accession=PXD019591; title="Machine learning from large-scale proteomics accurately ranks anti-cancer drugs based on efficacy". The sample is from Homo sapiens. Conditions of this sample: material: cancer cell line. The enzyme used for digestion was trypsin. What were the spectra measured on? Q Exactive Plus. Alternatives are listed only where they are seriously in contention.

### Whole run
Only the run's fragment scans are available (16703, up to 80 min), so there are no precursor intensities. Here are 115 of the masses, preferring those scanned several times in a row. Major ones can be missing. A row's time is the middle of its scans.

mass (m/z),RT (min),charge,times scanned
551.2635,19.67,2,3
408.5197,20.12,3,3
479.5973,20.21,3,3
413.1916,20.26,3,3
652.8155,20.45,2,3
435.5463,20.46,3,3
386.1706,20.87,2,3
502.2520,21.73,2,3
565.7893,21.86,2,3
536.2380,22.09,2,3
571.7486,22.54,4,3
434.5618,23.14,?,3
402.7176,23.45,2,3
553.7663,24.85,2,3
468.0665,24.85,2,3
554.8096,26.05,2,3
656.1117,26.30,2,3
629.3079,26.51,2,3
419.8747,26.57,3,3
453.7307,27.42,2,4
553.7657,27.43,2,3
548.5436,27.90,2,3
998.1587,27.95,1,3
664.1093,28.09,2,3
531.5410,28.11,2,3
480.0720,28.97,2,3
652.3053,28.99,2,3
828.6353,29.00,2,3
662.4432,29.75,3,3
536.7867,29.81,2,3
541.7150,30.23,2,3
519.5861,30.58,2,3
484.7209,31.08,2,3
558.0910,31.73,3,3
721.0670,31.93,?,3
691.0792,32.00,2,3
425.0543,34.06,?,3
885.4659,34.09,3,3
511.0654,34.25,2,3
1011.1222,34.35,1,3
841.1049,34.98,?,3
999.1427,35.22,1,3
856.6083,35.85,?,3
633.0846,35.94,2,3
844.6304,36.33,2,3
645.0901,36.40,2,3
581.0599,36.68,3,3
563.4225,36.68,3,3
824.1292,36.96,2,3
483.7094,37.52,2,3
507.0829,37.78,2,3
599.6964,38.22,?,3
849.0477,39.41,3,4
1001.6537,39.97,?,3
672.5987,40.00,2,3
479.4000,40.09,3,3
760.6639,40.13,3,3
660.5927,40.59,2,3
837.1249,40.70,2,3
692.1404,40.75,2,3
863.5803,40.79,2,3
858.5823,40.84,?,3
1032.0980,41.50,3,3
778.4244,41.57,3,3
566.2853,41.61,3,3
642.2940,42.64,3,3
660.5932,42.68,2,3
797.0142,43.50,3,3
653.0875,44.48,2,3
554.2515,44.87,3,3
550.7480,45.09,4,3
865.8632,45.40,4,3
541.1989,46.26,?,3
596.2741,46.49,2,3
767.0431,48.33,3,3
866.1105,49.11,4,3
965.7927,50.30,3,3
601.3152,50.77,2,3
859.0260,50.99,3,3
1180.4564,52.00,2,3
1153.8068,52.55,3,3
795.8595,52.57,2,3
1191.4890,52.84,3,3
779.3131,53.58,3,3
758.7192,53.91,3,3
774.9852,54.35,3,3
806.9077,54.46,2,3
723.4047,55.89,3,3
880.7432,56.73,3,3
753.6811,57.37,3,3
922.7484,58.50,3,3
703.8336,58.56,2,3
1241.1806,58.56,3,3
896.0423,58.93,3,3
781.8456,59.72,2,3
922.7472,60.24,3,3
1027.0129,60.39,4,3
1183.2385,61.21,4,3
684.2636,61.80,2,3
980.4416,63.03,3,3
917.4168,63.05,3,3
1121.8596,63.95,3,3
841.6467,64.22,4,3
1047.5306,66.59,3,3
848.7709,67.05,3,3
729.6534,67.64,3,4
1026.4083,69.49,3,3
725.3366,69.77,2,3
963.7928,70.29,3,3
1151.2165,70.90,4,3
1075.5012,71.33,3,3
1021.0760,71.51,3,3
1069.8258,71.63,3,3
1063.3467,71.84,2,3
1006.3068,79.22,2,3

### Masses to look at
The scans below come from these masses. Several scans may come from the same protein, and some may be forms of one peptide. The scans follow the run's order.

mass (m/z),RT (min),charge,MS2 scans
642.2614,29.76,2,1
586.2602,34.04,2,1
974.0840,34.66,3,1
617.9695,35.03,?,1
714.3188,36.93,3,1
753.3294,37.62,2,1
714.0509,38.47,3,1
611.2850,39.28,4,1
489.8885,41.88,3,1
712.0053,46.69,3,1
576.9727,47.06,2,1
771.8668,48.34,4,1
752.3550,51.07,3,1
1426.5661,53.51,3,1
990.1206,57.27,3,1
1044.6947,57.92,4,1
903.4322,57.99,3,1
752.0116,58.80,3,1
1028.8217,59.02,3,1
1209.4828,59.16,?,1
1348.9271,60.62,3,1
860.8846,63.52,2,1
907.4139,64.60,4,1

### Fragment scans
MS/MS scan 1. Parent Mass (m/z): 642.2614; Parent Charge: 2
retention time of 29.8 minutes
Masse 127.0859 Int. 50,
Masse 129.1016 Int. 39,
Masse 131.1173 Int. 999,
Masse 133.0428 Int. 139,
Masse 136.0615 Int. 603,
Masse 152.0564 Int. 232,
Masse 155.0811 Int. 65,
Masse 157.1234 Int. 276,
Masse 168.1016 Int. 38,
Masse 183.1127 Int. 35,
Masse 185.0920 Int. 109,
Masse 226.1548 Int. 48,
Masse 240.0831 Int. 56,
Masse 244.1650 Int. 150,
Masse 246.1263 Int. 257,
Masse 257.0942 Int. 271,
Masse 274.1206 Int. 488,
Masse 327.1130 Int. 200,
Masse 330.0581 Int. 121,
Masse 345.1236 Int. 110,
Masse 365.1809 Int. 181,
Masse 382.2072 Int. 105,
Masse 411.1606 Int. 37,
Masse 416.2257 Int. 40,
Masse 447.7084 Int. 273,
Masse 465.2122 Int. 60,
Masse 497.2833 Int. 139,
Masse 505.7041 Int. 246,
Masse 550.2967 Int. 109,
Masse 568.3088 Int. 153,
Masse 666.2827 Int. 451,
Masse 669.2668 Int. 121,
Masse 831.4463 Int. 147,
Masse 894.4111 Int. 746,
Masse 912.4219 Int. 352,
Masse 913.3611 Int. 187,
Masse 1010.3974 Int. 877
Annotated peaks: 244.1650 = y2 +PK, 411.1606 = y3 +S(ph), 666.2827 = y6 +PAS, 1010.3974 = y9 +PSC(cam), 505.7041 = y9(2+), 274.1206 = b2 +LC(cam), 129.1016 = y1-H2O, 226.1548 = y2-H2O, 568.3088 = y6-H3PO4, 912.4219 = y9-H3PO4, 246.1263 = a2, 327.1130 = int C(cam)PS-H2O, 345.1236 = int C(cam)PS, 133.0428 = imm C(cam)
Peptide call: LC(cam)PSC(cam)PASS(ph)PK
Confidence: 0.95

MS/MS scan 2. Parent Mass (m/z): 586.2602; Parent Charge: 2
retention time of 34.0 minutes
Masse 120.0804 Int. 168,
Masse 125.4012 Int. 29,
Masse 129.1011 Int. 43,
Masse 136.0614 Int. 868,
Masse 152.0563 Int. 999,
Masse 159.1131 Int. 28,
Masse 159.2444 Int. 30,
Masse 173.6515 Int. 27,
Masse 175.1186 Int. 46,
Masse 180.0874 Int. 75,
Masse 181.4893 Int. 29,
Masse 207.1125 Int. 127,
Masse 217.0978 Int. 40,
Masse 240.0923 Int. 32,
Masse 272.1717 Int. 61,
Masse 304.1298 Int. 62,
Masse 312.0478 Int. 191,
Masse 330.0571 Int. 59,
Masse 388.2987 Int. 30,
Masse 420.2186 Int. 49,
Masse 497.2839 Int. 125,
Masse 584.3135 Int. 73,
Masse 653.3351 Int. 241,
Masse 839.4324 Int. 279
Annotated peaks: 175.1186 = y1 +R, 272.1717 = y2 +P, 497.2839 = y4 +PQ, 584.3135 = y5 +S, 653.3351 = y6-H3PO4, 839.4324 = y8-H3PO4, 420.2186 = y8-H3PO4(2+), 217.0978 = b2-H2O, 304.1298 = b3-H2O, 207.1125 = a2, 120.0804 = imm F
Peptide call: FSSVS(ph)SPQPR
Confidence: 0.80
Other possibilities: FSS(ph)VSSPQPR [0.10]; FSSVSS(ph)PQPR [0.05]
Too few site-determining ions to place the modification firmly.

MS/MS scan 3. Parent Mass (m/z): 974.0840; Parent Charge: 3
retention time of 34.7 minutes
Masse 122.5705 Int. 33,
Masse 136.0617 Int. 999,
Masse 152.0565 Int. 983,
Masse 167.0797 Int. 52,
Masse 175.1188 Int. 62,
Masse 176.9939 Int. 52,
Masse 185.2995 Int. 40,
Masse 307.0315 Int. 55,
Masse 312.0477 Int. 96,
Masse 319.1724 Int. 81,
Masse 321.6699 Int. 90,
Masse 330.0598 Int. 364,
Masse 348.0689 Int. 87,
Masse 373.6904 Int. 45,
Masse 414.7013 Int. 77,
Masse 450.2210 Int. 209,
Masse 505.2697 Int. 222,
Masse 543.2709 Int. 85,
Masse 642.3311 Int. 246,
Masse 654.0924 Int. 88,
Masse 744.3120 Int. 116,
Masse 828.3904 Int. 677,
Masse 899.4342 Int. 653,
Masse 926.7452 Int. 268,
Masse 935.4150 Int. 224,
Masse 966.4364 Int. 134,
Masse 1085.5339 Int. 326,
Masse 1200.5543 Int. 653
Annotated peaks: 175.1188 = y1 +R, 319.1724 = y3 +SG, 505.2697 = y5 +SV, 642.3311 = y6 +H, 321.6699 = y6(2+), 828.3904 = y8 +GE, 414.7013 = y8(2+), 899.4342 = y9 +A, 450.2210 = y9(2+), 1085.5339 = y11 +SV, 543.2709 = y11(2+), 1200.5543 = y12 +D, 966.4364 = y21(2+)
Peptide call: TS(ph)PADHGGSVGSESGGSAVDSVAGEHSVSGR
Confidence: 0.65
Other possibilities: TSPADHGGS(ph)VGSESGGSAVDSVAGEHSVSGR [0.10]; T(ph)SPADHGGSVGSESGGSAVDSVAGEHSVSGR [0.05]; something unlisted [0.20]
Too few site-determining ions to place the modification firmly.

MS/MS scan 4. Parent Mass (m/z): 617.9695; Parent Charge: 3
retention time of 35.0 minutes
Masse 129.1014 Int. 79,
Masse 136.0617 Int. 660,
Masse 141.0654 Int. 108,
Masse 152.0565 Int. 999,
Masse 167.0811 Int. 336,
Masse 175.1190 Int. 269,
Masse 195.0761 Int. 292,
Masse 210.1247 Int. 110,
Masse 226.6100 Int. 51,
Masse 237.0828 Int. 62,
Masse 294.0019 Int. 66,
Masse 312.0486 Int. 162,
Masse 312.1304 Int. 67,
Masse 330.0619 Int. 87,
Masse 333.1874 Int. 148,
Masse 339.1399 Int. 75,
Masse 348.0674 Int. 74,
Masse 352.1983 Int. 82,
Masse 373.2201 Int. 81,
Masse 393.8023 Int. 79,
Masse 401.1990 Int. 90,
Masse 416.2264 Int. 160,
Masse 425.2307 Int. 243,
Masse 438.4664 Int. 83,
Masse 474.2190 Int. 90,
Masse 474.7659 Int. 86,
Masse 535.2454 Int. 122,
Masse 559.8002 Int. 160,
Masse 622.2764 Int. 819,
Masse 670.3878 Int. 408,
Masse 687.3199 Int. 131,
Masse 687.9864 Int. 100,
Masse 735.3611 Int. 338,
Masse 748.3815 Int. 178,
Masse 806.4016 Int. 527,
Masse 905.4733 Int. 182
Annotated peaks: 175.1190 = y1 +R, 333.1874 = y3 +SA, 535.2454 = y5 +SD, 622.2764 = y6 +S, 735.3611 = y7 +I, 806.4016 = y8 +A, 905.4733 = y9 +V, 474.2190 = b8(2+), 425.2307 = b8-H3PO4(2+), 474.7659 = b9-H3PO4(2+)
Peptide call: VTRS(ph)PPTQVAISSDSAR
Confidence: 0.70
Other possibilities: VT(ph)RSPPTQVAISSDSAR [0.10]; VTRSPPT(ph)QVAISSDSAR [0.10]
Too few site-determining ions to place the modification firmly.

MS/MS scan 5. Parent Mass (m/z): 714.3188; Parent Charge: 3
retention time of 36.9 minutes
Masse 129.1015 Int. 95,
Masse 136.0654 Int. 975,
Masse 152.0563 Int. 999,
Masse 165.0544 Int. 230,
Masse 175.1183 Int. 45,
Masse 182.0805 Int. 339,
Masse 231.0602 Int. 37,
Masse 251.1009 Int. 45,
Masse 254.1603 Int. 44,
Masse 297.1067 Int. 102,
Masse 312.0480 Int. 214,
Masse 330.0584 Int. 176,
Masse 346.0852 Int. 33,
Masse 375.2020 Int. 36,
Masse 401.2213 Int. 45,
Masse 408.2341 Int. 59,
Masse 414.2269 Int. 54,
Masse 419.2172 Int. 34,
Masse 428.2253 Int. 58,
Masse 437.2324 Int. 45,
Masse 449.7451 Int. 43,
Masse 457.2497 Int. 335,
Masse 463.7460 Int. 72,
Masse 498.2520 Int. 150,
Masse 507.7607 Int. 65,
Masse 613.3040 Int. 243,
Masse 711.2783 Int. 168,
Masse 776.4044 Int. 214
Annotated peaks: 175.1183 = y1 +R, 457.2497 = y4 +PGQ, 711.2783 = y6 +SS(ph), 254.1603 = b2 +RP, 408.2341 = b4 +PG, 613.3040 = y6-H3PO4, 776.4044 = b8-H3PO4, 437.2324 = b9-H3PO4(2+)
Peptide call: RPPGPTTS(ph)PASTSLSS(ph)PGQR
Confidence: 0.50
Other possibilities: RPPGPTTS(ph)PASTSLS(ph)SPGQR [0.10]; RPPGPT(ph)TSPASTSLSS(ph)PGQR [0.10]; RPPGPTT(ph)SPASTSLSS(ph)PGQR [0.10]; something unlisted [0.20]
Too few site-determining ions to place the modification firmly.

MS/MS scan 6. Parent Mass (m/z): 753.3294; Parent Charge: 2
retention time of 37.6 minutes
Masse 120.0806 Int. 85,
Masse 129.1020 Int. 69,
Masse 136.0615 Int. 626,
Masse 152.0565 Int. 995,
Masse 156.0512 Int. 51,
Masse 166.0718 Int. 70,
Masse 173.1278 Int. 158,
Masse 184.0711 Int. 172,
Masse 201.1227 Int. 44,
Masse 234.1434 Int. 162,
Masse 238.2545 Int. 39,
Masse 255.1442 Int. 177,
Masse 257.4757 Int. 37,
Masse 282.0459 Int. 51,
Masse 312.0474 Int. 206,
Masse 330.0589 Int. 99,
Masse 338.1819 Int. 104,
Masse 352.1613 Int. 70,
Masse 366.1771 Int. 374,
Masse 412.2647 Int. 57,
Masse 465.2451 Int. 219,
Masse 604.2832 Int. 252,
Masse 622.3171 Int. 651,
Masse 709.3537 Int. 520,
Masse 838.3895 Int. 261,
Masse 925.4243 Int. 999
Annotated peaks: 234.1434 = y2 +SK, 622.3171 = y6, 709.3537 = y7 +S, 838.3895 = y8 +E, 925.4243 = y9 +S, 201.1227 = b2 +VT, 129.1020 = y1-H2O, 604.2832 = y13-H3PO4(2+), 173.1278 = a2, 282.0459 = int S(ph)GG, 120.0806 = imm F
Peptide call: VTS(ph)GGVSESPSGFSK
Confidence: 0.90

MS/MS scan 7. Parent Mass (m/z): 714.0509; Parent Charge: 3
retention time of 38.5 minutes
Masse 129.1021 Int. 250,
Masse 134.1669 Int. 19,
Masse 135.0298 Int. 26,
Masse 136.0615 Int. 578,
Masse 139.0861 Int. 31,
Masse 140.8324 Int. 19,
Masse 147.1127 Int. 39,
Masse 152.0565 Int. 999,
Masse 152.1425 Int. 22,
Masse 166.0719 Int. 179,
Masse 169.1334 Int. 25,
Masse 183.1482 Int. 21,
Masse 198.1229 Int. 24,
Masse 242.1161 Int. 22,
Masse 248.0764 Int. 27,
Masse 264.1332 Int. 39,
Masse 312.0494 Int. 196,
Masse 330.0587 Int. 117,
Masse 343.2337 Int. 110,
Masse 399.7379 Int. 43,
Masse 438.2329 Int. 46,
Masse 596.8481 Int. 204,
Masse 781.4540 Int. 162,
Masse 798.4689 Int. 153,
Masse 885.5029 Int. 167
Annotated peaks: 147.1127 = y1 +K, 343.2337 = y3 +PV, 798.4689 = y8, 399.7379 = y8(2+), 885.5029 = y9 +S, 596.8481 = y12(2+) +PPL, 781.4540 = b8, 129.1021 = y1-H2O, 198.1229 = b2-H2O, 438.2329 = int PSGPV
Peptide call: KSPSGPVKS(ph)PPLSPVGTTPVK
Confidence: 0.70
Other possibilities: KS(ph)PSGPVKSPPLSPVGTTPVK [0.15]; something unlisted [0.15]
Too few site-determining ions to place the modification firmly.

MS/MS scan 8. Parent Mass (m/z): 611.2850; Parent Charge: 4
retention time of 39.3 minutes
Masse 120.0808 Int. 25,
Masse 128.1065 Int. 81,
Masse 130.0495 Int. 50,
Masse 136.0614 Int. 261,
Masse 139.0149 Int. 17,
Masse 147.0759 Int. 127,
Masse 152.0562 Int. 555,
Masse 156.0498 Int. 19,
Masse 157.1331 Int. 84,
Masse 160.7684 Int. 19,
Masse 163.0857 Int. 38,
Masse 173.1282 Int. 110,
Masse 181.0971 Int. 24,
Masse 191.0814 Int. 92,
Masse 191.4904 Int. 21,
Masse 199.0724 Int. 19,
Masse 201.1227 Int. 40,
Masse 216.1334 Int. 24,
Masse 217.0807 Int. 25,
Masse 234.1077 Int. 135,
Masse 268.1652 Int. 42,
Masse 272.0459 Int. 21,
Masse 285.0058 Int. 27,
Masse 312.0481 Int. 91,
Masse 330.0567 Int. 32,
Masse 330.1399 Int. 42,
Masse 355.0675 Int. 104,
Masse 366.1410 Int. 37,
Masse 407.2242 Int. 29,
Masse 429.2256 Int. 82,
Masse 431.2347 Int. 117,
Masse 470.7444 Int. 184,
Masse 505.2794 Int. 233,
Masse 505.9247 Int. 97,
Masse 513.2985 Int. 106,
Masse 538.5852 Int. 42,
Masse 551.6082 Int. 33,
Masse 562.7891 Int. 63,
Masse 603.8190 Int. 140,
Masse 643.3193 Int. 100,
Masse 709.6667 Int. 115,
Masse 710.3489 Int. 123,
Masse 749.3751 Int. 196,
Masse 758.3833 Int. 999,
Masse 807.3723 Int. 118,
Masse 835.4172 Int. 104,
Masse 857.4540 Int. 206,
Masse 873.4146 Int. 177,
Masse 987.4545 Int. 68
Annotated peaks: 431.2347 = y4, 643.3193 = y6 +PD, 505.2794 = y9(2+) +PLR, 807.3723 = y14(2+), 538.5852 = y14(3+), 201.1227 = b2 +VT, 603.8190 = y11-H3PO4(2+), 758.3833 = y14-H3PO4(2+), 173.1282 = a2, 120.0808 = imm F
Peptide call: VTQDFTHPPDQS(ph)PLRPDAANR
Confidence: 0.90

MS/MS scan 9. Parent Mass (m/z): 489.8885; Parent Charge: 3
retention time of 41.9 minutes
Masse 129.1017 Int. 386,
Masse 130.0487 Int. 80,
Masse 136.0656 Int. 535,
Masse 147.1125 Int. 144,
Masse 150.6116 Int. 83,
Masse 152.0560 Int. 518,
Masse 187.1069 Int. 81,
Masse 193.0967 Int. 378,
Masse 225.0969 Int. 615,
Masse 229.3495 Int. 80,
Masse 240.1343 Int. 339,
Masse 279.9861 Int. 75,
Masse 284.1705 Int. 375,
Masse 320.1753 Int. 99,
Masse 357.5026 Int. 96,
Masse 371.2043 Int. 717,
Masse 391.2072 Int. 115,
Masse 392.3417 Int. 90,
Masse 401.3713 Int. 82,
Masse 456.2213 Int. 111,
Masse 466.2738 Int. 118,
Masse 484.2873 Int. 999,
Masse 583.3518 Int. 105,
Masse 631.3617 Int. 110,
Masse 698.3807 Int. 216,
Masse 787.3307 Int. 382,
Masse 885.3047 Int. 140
Annotated peaks: 147.1125 = y1 +K, 284.1705 = y2 +H, 371.2043 = y3 +S, 484.2873 = y4 +I, 583.3518 = y5 +V, 698.3807 = y6 +D, 240.1343 = b2 +(pyro)-QK, 885.3047 = b7, 129.1017 = y1-H2O, 466.2738 = y4-H2O, 456.2213 = b4-H3PO4, 787.3307 = b7-H3PO4, 225.0969 = int SH
Peptide call: (pyro)-QKS(ph)FSEDVISHK
Confidence: 0.50
Other possibilities: (pyro)-QKSFS(ph)EDVISHK [0.50]
Too few site-determining ions to place the modification firmly.

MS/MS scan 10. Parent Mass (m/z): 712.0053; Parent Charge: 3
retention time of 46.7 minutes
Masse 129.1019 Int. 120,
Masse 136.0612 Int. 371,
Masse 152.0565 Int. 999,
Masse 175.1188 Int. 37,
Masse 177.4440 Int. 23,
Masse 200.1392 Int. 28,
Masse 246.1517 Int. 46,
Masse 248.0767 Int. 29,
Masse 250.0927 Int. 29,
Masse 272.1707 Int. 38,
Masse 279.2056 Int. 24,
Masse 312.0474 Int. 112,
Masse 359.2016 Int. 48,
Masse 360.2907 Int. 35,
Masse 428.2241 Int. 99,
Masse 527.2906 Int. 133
Annotated peaks: 175.1188 = y1 +R, 272.1707 = y2 +P, 359.2016 = y3 +S, 200.1392 = b2 +KA, 246.1517 = b5(2+) +PPP, 428.2241 = y4-H3PO4, 527.2906 = y5-H3PO4
Peptide call: KAPPPPIS(ph)PTQLSDVS(ph)SPR
Confidence: 0.55
Other possibilities: KAPPPPIS(ph)PTQLSDVSS(ph)PR [0.15]; KAPPPPISPTQLS(ph)DVS(ph)SPR [0.10]; KAPPPPISPT(ph)QLSDVS(ph)SPR [0.05]; something unlisted [0.15]
Too few site-determining ions to place the modification firmly.

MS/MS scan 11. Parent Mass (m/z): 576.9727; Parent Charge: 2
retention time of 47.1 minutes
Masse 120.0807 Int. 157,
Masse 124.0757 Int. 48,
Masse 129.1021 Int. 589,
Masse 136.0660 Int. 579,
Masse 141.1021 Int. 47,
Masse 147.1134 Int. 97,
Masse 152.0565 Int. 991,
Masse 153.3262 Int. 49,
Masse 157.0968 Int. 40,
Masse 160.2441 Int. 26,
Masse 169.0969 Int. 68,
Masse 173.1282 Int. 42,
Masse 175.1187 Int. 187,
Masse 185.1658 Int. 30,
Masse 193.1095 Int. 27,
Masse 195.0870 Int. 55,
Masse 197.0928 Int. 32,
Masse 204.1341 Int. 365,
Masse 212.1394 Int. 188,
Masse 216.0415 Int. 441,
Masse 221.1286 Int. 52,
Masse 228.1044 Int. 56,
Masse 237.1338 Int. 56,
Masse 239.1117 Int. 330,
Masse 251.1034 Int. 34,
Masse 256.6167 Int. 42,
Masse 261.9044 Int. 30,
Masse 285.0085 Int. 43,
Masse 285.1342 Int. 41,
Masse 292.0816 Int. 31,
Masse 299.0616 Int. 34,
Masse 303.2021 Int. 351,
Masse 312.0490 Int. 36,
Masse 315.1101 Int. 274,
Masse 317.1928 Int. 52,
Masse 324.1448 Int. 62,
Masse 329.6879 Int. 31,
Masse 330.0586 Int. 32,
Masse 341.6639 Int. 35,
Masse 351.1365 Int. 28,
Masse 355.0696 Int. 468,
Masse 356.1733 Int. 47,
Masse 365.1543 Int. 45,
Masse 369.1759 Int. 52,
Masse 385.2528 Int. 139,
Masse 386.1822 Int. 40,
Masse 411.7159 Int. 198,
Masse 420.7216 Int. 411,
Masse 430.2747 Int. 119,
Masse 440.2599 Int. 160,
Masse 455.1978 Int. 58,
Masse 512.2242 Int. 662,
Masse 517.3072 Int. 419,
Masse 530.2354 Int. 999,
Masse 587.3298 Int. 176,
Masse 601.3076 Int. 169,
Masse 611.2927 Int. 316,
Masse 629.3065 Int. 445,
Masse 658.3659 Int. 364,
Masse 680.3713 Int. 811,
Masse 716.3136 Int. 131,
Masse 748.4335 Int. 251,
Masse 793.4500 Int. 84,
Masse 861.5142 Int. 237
Annotated peaks: nothing assigned
Peptide call: no peptide assigned

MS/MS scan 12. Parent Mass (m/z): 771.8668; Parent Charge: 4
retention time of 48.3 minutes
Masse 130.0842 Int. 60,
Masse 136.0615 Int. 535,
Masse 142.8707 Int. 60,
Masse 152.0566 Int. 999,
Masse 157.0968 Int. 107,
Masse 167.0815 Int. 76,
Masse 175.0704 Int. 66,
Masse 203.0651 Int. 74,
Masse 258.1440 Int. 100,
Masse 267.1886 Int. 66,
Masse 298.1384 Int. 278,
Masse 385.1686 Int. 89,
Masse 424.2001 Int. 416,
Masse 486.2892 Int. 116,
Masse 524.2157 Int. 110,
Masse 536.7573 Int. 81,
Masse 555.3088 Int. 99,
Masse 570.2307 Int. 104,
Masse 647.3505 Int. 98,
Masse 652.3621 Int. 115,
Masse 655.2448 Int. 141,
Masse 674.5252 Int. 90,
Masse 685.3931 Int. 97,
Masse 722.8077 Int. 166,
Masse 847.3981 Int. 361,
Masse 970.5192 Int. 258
Annotated peaks: 486.2892 = y4, 847.3981 = y7 +PPS(ph), 424.2001 = y7(2+), 203.0651 = b2 +DS, 130.0842 = y1-NH3, 258.1440 = y2-H2O, 555.3088 = y5-H3PO4, 652.3621 = y6-H3PO4, 298.1384 = b3-H2O, 385.1686 = b4-H2O, 175.0704 = a2
Peptide call: DSISAVSSEKVSPSKSPSLS(ph)PSPPS(ph)PLEK
Confidence: 0.20
Other possibilities: DSISAVSSEKVS(ph)PSKSPSLSPSPPS(ph)PLEK [0.10]; DSISAVSSEKVSPSKS(ph)PSLSPSPPS(ph)PLEK [0.10]; something unlisted [0.60]
Too few site-determining ions to place the modification firmly.

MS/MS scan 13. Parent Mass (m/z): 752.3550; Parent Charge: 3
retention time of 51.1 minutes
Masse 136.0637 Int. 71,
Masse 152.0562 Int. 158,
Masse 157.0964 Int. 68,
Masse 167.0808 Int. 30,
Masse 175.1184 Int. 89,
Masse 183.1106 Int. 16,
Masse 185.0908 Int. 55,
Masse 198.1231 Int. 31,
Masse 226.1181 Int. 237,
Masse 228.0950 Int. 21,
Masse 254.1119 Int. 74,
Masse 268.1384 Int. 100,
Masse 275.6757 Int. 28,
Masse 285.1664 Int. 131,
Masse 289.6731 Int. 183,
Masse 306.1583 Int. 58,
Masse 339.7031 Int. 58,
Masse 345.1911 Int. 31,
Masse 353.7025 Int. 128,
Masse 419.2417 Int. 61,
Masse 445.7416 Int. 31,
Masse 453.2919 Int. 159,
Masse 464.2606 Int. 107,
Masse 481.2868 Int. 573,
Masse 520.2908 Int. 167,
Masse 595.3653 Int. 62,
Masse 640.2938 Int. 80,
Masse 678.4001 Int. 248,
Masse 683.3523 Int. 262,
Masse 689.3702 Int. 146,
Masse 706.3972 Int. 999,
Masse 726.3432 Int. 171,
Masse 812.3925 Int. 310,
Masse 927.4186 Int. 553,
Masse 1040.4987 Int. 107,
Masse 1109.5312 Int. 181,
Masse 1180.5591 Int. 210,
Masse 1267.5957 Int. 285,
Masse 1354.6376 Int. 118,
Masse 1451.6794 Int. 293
Annotated peaks: 175.1184 = y1 +R, 306.1583 = y2 +M, 419.2417 = y3 +L, 520.2908 = y4 +T, 683.3523 = y5 +Y, 812.3925 = y6 +E, 927.4186 = y7 +D, 1040.4987 = y8 +L, 285.1664 = b2 +QR, 481.2868 = b4 +PV, 289.6731 = b5(2+) +P, 706.3972 = b6 +Q, 353.7025 = b6(2+), 445.7416 = b8(2+) +PS, 1109.5312 = y9-H3PO4, 1180.5591 = y10-H3PO4, 1267.5957 = y11-H3PO4, 1354.6376 = y12-H3PO4, 1451.6794 = y13-H3PO4, 726.3432 = y13-H3PO4(2+), 268.1384 = b2-NH3, 464.2606 = b4-NH3, 689.3702 = b6-NH3, 345.1911 = b6-NH3(2+), 453.2919 = a4, 678.4001 = a6, 157.0964 = int PS-CO, 167.0808 = int PS-H2O, 185.0908 = int PS, 198.1231 = int PQ-CO, 226.1181 = int PQ
Peptide call: QRPVPQPSSAS(ph)LDEYTLMR
Confidence: 0.85
Other possibilities: QRPVPQPSS(ph)ASLDEYTLMR [0.10]
Too few site-determining ions to place the modification firmly.

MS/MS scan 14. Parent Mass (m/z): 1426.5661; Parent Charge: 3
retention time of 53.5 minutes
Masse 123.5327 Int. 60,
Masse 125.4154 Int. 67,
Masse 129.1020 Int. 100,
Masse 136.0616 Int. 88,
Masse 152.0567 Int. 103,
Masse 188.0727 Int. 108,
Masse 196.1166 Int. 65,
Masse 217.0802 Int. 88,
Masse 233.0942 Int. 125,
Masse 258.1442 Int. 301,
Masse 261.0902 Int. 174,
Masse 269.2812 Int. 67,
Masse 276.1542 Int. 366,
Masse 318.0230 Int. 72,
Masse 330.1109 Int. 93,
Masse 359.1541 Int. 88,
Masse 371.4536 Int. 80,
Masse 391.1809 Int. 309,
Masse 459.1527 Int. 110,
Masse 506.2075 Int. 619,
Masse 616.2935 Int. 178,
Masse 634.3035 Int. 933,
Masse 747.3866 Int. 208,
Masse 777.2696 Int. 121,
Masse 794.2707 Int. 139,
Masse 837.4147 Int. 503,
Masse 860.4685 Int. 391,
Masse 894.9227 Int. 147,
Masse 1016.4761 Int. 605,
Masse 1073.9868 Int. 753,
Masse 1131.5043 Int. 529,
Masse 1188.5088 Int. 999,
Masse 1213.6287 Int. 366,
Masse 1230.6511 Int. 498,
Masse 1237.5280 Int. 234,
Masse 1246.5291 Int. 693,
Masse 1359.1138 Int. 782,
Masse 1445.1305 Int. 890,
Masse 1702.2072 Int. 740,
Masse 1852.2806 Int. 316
Annotated peaks: 276.1542 = y2 +EK, 391.1809 = y3 +D, 506.2075 = y4 +D, 634.3035 = y5 +K, 747.3866 = y6 +I, 860.4685 = y7 +L, 1230.6511 = y10 +QLE, 837.4147 = y14(2+), 894.9227 = y15(2+) +D, 1016.4761 = y17(2+) +NE, 1073.9868 = y18(2+) +D, 1131.5043 = y19(2+) +D, 1246.5291 = y21(2+) +DD, 261.0902 = b2 +ME, 777.2696 = b8, 129.1020 = y1-H2O, 258.1442 = y2-H2O, 616.2935 = y5-H2O, 1213.6287 = y10-NH3, 1237.5280 = y21-H2O(2+), 1702.2072 = y30-H3PO4(2+), 1852.2806 = y34-H3PO4(2+), 330.1109 = b3-H2O, 459.1527 = b4-H2O, 233.0942 = a2, 217.0802 = int ES, 359.1541 = int KDD
Peptide call: MESEGGADDS(ph)AEEGDLLDDDDNEDRGDDQLELIKDDEK
Confidence: 0.90

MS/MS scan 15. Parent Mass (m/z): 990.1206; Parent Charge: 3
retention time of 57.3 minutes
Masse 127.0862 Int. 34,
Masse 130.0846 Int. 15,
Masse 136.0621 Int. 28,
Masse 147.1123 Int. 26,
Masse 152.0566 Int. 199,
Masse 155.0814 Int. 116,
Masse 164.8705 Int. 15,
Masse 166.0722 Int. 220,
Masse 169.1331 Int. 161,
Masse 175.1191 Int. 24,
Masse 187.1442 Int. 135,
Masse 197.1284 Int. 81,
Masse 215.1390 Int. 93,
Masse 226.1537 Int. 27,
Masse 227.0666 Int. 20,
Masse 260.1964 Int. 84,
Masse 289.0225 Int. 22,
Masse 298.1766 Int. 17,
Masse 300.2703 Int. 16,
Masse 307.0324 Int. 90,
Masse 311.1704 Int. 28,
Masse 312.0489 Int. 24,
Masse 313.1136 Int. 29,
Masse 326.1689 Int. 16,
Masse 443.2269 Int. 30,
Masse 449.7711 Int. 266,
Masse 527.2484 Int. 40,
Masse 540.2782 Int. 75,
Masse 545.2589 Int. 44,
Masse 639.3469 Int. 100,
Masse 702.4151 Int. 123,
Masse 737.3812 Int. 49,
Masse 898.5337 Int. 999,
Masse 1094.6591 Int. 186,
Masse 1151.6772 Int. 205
Annotated peaks: 147.1123 = y1 +K, 260.1964 = y2 +L, 702.4151 = y7, 898.5337 = y9 +PV, 449.7711 = y9(2+), 1094.6591 = y11 +PV, 1151.6772 = y12 +G, 215.1390 = b2 +TL, 545.2589 = b5 +ENS, 130.0846 = y1-NH3, 197.1284 = b2-H2O, 326.1689 = b3-H2O, 527.2484 = b5-H2O, 737.3812 = b7-H2O, 187.1442 = a2, 127.0862 = int GP-CO, 155.0814 = int GP, 298.1766 = int SPI, 311.1704 = int PVN, 540.2782 = int PVNSAA
Peptide call: TLENSPISSC(cam)DTS(ph)DTEGPVPVNSAAVLK
Confidence: 0.20
Other possibilities: TLENSPISS(ph)C(cam)DTSDTEGPVPVNSAAVLK [0.20]; TLENSPIS(ph)SC(cam)DTSDTEGPVPVNSAAVLK [0.15]; TLENS(ph)PISSC(cam)DTSDTEGPVPVNSAAVLK [0.15]; something unlisted [0.30]
Too few site-determining ions to place the modification firmly.

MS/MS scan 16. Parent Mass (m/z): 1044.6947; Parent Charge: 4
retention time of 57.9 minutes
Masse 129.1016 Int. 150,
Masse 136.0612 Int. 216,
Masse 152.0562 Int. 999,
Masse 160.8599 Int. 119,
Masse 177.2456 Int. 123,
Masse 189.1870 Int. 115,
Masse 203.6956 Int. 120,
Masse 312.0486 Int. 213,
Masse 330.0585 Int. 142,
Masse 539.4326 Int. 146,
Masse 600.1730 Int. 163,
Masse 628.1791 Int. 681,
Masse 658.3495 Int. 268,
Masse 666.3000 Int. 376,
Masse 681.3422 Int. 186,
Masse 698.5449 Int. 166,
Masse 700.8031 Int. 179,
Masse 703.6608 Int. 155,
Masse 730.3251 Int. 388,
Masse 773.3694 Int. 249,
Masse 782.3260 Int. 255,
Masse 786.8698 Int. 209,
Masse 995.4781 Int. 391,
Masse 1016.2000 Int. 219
Annotated peaks: 658.3495 = y6, 773.3694 = y7 +D, 666.3000 = y12(2+), 628.1791 = b5, 730.3251 = b14(2+), 786.8698 = b15(2+) +I, 129.1016 = y1-H2O, 700.8031 = y13-H3PO4(2+), 681.3422 = b14-H3PO4(2+)
Peptide call: (pyro)-QS(ph)PDHPTVGAGVLHITENGPTEVDYS(ph)PSDMQDSSLSHK
Confidence: 0.45
Other possibilities: (pyro)-QS(ph)PDHPTVGAGVLHITENGPT(ph)EVDYSPSDMQDSSLSHK [0.05]; something unlisted [0.50]
Too few site-determining ions to place the modification firmly.

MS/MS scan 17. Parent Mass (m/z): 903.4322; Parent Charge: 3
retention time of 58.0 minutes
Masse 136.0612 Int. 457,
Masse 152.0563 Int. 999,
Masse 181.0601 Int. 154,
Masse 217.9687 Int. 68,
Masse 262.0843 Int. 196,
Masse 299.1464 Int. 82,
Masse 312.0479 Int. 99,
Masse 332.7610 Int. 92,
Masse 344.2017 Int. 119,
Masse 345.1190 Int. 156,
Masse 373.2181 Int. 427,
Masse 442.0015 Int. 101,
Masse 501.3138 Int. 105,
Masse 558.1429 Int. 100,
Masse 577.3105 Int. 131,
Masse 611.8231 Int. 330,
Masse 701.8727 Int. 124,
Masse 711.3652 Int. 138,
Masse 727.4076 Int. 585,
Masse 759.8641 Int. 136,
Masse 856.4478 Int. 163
Annotated peaks: 373.2181 = y3 +PTR, 501.3138 = y4 +K, 727.4076 = y6 +PE, 856.4478 = y7 +E, 577.3105 = y10(2+) +PTV, 759.8641 = y13(2+) +PTS(ph), 262.0843 = b2 +NM(ox), 611.8231 = y11-H3PO4(2+), 345.1190 = b3-H2O
Peptide call: NM(ox)TVEQLLTGSPTS(ph)PTVEPEKPTR
Confidence: 0.80
Other possibilities: something unlisted [0.20]

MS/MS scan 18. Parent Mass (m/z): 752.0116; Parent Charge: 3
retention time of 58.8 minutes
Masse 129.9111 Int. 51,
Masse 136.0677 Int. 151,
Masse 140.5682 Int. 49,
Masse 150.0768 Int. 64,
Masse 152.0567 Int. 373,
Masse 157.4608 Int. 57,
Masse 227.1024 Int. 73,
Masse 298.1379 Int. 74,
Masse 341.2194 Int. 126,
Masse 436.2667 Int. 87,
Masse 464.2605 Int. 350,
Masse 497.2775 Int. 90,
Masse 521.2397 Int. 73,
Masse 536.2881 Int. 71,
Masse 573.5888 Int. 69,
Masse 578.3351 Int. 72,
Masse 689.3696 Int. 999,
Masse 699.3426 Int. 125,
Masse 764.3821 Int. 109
Annotated peaks: 536.2881 = y4, 699.3426 = y5 +Y, 464.2605 = b4, 689.3696 = b6 +PQ, 436.2667 = a4
Peptide call: (pyro)-QRPVPQPSSAS(ph)LDEYTLM(ox)R
Confidence: 0.20
Other possibilities: (pyro)-QRPVPQPSS(ph)ASLDEYTLM(ox)R [0.20]; (pyro)-QRPVPQPS(ph)SASLDEYTLM(ox)R [0.15]; something unlisted [0.45]
Too few site-determining ions to place the modification firmly.

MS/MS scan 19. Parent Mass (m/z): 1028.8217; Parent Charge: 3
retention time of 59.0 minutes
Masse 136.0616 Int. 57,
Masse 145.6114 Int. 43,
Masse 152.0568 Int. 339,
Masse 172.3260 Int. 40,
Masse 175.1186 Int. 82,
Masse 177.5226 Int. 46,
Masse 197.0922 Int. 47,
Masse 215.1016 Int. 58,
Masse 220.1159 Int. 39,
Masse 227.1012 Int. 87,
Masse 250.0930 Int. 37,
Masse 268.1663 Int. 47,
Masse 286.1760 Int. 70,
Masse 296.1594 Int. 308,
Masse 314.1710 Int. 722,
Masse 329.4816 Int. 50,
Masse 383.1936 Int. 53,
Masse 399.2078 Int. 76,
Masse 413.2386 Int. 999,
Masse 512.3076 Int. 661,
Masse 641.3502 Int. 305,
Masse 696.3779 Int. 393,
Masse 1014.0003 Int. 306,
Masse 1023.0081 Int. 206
Annotated peaks: 175.1186 = y1 +R, 399.2078 = y3 +SH, 696.3779 = y6 +PSL, 215.1016 = b2 +(ac)-AT, 314.1710 = b3 +V, 413.2386 = b4 +V, 512.3076 = b5 +V, 641.3502 = b6 +E, 1023.0081 = y21-H3PO4(2+), 197.0922 = b2-H2O, 296.1594 = b3-H2O, 286.1760 = a3, 227.1012 = int EP
Peptide call: (ac)-ATVVVEATEPEPSGSIANPAASTS(ph)PSLSHR
Confidence: 0.60
Other possibilities: (ac)-ATVVVEATEPEPSGSIANPAAS(ph)TSPSLSHR [0.15]; (ac)-ATVVVEATEPEPSGSIANPAAST(ph)SPSLSHR [0.05]; something unlisted [0.20]
Too few site-determining ions to place the modification firmly.

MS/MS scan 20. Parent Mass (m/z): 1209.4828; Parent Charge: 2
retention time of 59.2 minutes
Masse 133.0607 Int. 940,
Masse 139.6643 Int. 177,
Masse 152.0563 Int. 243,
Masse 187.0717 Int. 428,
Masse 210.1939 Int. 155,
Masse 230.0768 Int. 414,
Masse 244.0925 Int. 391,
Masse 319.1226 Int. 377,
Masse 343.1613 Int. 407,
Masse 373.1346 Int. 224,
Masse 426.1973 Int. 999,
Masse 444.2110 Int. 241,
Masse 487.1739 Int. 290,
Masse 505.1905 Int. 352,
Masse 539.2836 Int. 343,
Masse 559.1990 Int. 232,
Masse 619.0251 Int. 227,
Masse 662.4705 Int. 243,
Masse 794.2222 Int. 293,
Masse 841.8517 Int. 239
Annotated peaks: nothing assigned
Peptide call: unknown

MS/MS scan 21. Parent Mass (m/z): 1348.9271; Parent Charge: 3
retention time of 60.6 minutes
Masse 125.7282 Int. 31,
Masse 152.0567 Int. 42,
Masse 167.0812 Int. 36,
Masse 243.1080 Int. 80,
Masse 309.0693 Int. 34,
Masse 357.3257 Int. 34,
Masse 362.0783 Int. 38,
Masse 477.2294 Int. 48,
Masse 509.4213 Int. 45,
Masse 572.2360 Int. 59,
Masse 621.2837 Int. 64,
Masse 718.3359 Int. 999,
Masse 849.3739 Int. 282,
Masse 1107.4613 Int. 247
Annotated peaks: 477.2294 = y4, 621.2837 = y6 +SG, 718.3359 = y7 +P, 849.3739 = y8 +M, 1107.4613 = y10 +EE, 243.1080 = b2 +NQ
Peptide call: NQMGDSNISS(ph)PGLQPSTQLSNLGSTETLEEMPSGSQDK
Confidence: 0.20
Other possibilities: NQMGDSNISSPGLQPSTQLSNLGS(ph)TETLEEMPSGSQDK [0.05]; NQMGDSNIS(ph)SPGLQPSTQLSNLGSTETLEEMPSGSQDK [0.05]; NQMGDS(ph)NISSPGLQPSTQLSNLGSTETLEEMPSGSQDK [0.05]; something unlisted [0.65]
Too few site-determining ions to place the modification firmly.

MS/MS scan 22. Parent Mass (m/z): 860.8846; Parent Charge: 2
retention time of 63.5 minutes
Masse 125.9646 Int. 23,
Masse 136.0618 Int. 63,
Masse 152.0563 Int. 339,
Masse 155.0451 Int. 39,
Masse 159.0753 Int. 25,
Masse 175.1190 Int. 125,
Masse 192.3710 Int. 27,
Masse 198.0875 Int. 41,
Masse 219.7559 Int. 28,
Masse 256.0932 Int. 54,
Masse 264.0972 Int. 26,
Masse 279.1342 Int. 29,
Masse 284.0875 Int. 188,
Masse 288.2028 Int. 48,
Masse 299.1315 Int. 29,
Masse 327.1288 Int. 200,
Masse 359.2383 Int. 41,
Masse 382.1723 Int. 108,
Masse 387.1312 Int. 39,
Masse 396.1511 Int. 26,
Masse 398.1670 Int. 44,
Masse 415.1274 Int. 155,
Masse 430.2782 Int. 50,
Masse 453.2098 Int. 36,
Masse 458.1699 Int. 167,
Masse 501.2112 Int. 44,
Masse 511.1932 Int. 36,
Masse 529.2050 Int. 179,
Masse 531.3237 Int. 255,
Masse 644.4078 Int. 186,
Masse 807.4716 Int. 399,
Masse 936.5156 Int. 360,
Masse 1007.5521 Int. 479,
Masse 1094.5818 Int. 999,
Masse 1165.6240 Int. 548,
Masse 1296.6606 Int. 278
Annotated peaks: 175.1190 = y1 +R, 288.2028 = y2 +L, 359.2383 = y3 +A, 430.2782 = y4 +A, 531.3237 = y5 +T, 644.4078 = y6 +I, 807.4716 = y7 +Y, 936.5156 = y8 +Q(deam), 1007.5521 = y9 +A, 159.0753 = b2 +AS, 198.0875 = b3-H2O, 327.1288 = b4-H2O, 458.1699 = b5-H2O, 529.2050 = b6-H2O
Peptide call: ASGEMAS(ph)AQ(deam)YITAALR
Confidence: 0.90

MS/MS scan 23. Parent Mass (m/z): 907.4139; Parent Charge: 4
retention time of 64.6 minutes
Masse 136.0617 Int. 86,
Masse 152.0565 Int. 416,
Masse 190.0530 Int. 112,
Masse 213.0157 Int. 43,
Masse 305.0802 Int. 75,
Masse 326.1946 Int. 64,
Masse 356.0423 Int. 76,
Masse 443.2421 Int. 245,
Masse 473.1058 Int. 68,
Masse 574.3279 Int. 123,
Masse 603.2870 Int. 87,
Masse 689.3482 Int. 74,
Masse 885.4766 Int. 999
Annotated peaks: 574.3279 = y6, 689.3482 = y7 +D, 885.4766 = y9 +PV, 443.2421 = y9(2+), 190.0530 = b1 +(ac)-M(ox), 305.0802 = b2 +D
Peptide call: (ac)-M(ox)DSAGQDINLNS(ph)PNKGLLSDSMTDVPVDTGVAAR
Confidence: 0.30
Other possibilities: (ac)-M(ox)DS(ph)AGQDINLNSPNKGLLSDSMTDVPVDTGVAAR [0.10]; (ac)-M(ox)DSAGQDINLNSPNKGLLSDS(ph)MTDVPVDTGVAAR [0.05]; (ac)-M(ox)DSAGQDINLNSPNKGLLS(ph)DSMTDVPVDTGVAAR [0.05]; something unlisted [0.50]
Too few site-determining ions to place the modification firmly.

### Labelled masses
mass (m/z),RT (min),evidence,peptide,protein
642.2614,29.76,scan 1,LC(cam)PSC(cam)PASS(ph)PK,IRS2
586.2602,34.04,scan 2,FSSVS(ph)SPQPR (site uncertain),NHSL3
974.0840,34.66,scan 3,TS(ph)PADHGGSVGSESGGSAVDSVAGEHSVSGR (site uncertain),UBR4
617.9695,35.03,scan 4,VTRS(ph)PPTQVAISSDSAR (site uncertain),CCDC9B
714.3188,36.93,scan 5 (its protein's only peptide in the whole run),RPPGPTTS(ph)PASTSLSS(ph)PGQR (only a guess),"PLCB3, if the peptide is right (rests on one peptide)"
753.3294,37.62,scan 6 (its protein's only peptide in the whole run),VTS(ph)GGVSESPSGFSK,CHEK1 (rests on one peptide)
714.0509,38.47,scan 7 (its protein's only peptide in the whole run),KSPSGPVKS(ph)PPLSPVGTTPVK (site uncertain),C2orf49 (rests on one peptide)
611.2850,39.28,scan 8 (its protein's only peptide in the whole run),VTQDFTHPPDQS(ph)PLRPDAANR,TBC1D2 (rests on one peptide)
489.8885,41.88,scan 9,(pyro)-QKS(ph)FSEDVISHK (site uncertain),DST
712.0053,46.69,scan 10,KAPPPPIS(ph)PTQLSDVS(ph)SPR (site uncertain),RAI14
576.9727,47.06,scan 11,unknown,-
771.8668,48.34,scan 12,DSISAVSSEKVSPSKSPSLS(ph)PSPPS(ph)PLEK (only a guess),"MAP1B, if the peptide is right"
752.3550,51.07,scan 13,QRPVPQPSSAS(ph)LDEYTLMR (site uncertain),IRS2
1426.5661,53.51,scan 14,MESEGGADDS(ph)AEEGDLLDDDDNEDRGDDQLELIKDDEK,HNRNPC
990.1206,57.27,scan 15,TLENSPISSC(cam)DTS(ph)DTEGPVPVNSAAVLK (only a guess),"AFAP1, if the peptide is right"
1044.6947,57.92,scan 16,(pyro)-QS(ph)PDHPTVGAGVLHITENGPTEVDYS(ph)PSDMQDSSLSHK (only a guess),"MAP1B, if the peptide is right"
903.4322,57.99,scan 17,NM(ox)TVEQLLTGSPTS(ph)PTVEPEKPTR (uncertain),"UBE2O, if the peptide is right"
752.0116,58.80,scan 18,(pyro)-QRPVPQPSSAS(ph)LDEYTLM(ox)R (only a guess),"IRS2, if the peptide is right"
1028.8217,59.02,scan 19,(ac)-ATVVVEATEPEPSGSIANPAASTS(ph)PSLSHR (site uncertain),MAP1B
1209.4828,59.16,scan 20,unknown,-
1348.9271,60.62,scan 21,NQMGDSNISS(ph)PGLQPSTQLSNLGSTETLEEMPSGSQDK (only a guess),"DCP1A, if the peptide is right"
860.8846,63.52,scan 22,ASGEMAS(ph)AQ(deam)YITAALR,USP14
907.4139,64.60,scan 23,(ac)-M(ox)DSAGQDINLNS(ph)PNKGLLSDSMTDVPVDTGVAAR (only a guess),"TPD52L2, if the peptide is right"

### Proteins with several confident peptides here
- Scans 1 and 13: 2 peptides of Insulin receptor substrate 2 (IRS2, Q9Y4H2). These scans cover residues 584-602 and 612-622 of its 1338 residues. Scan 18 may belong here too.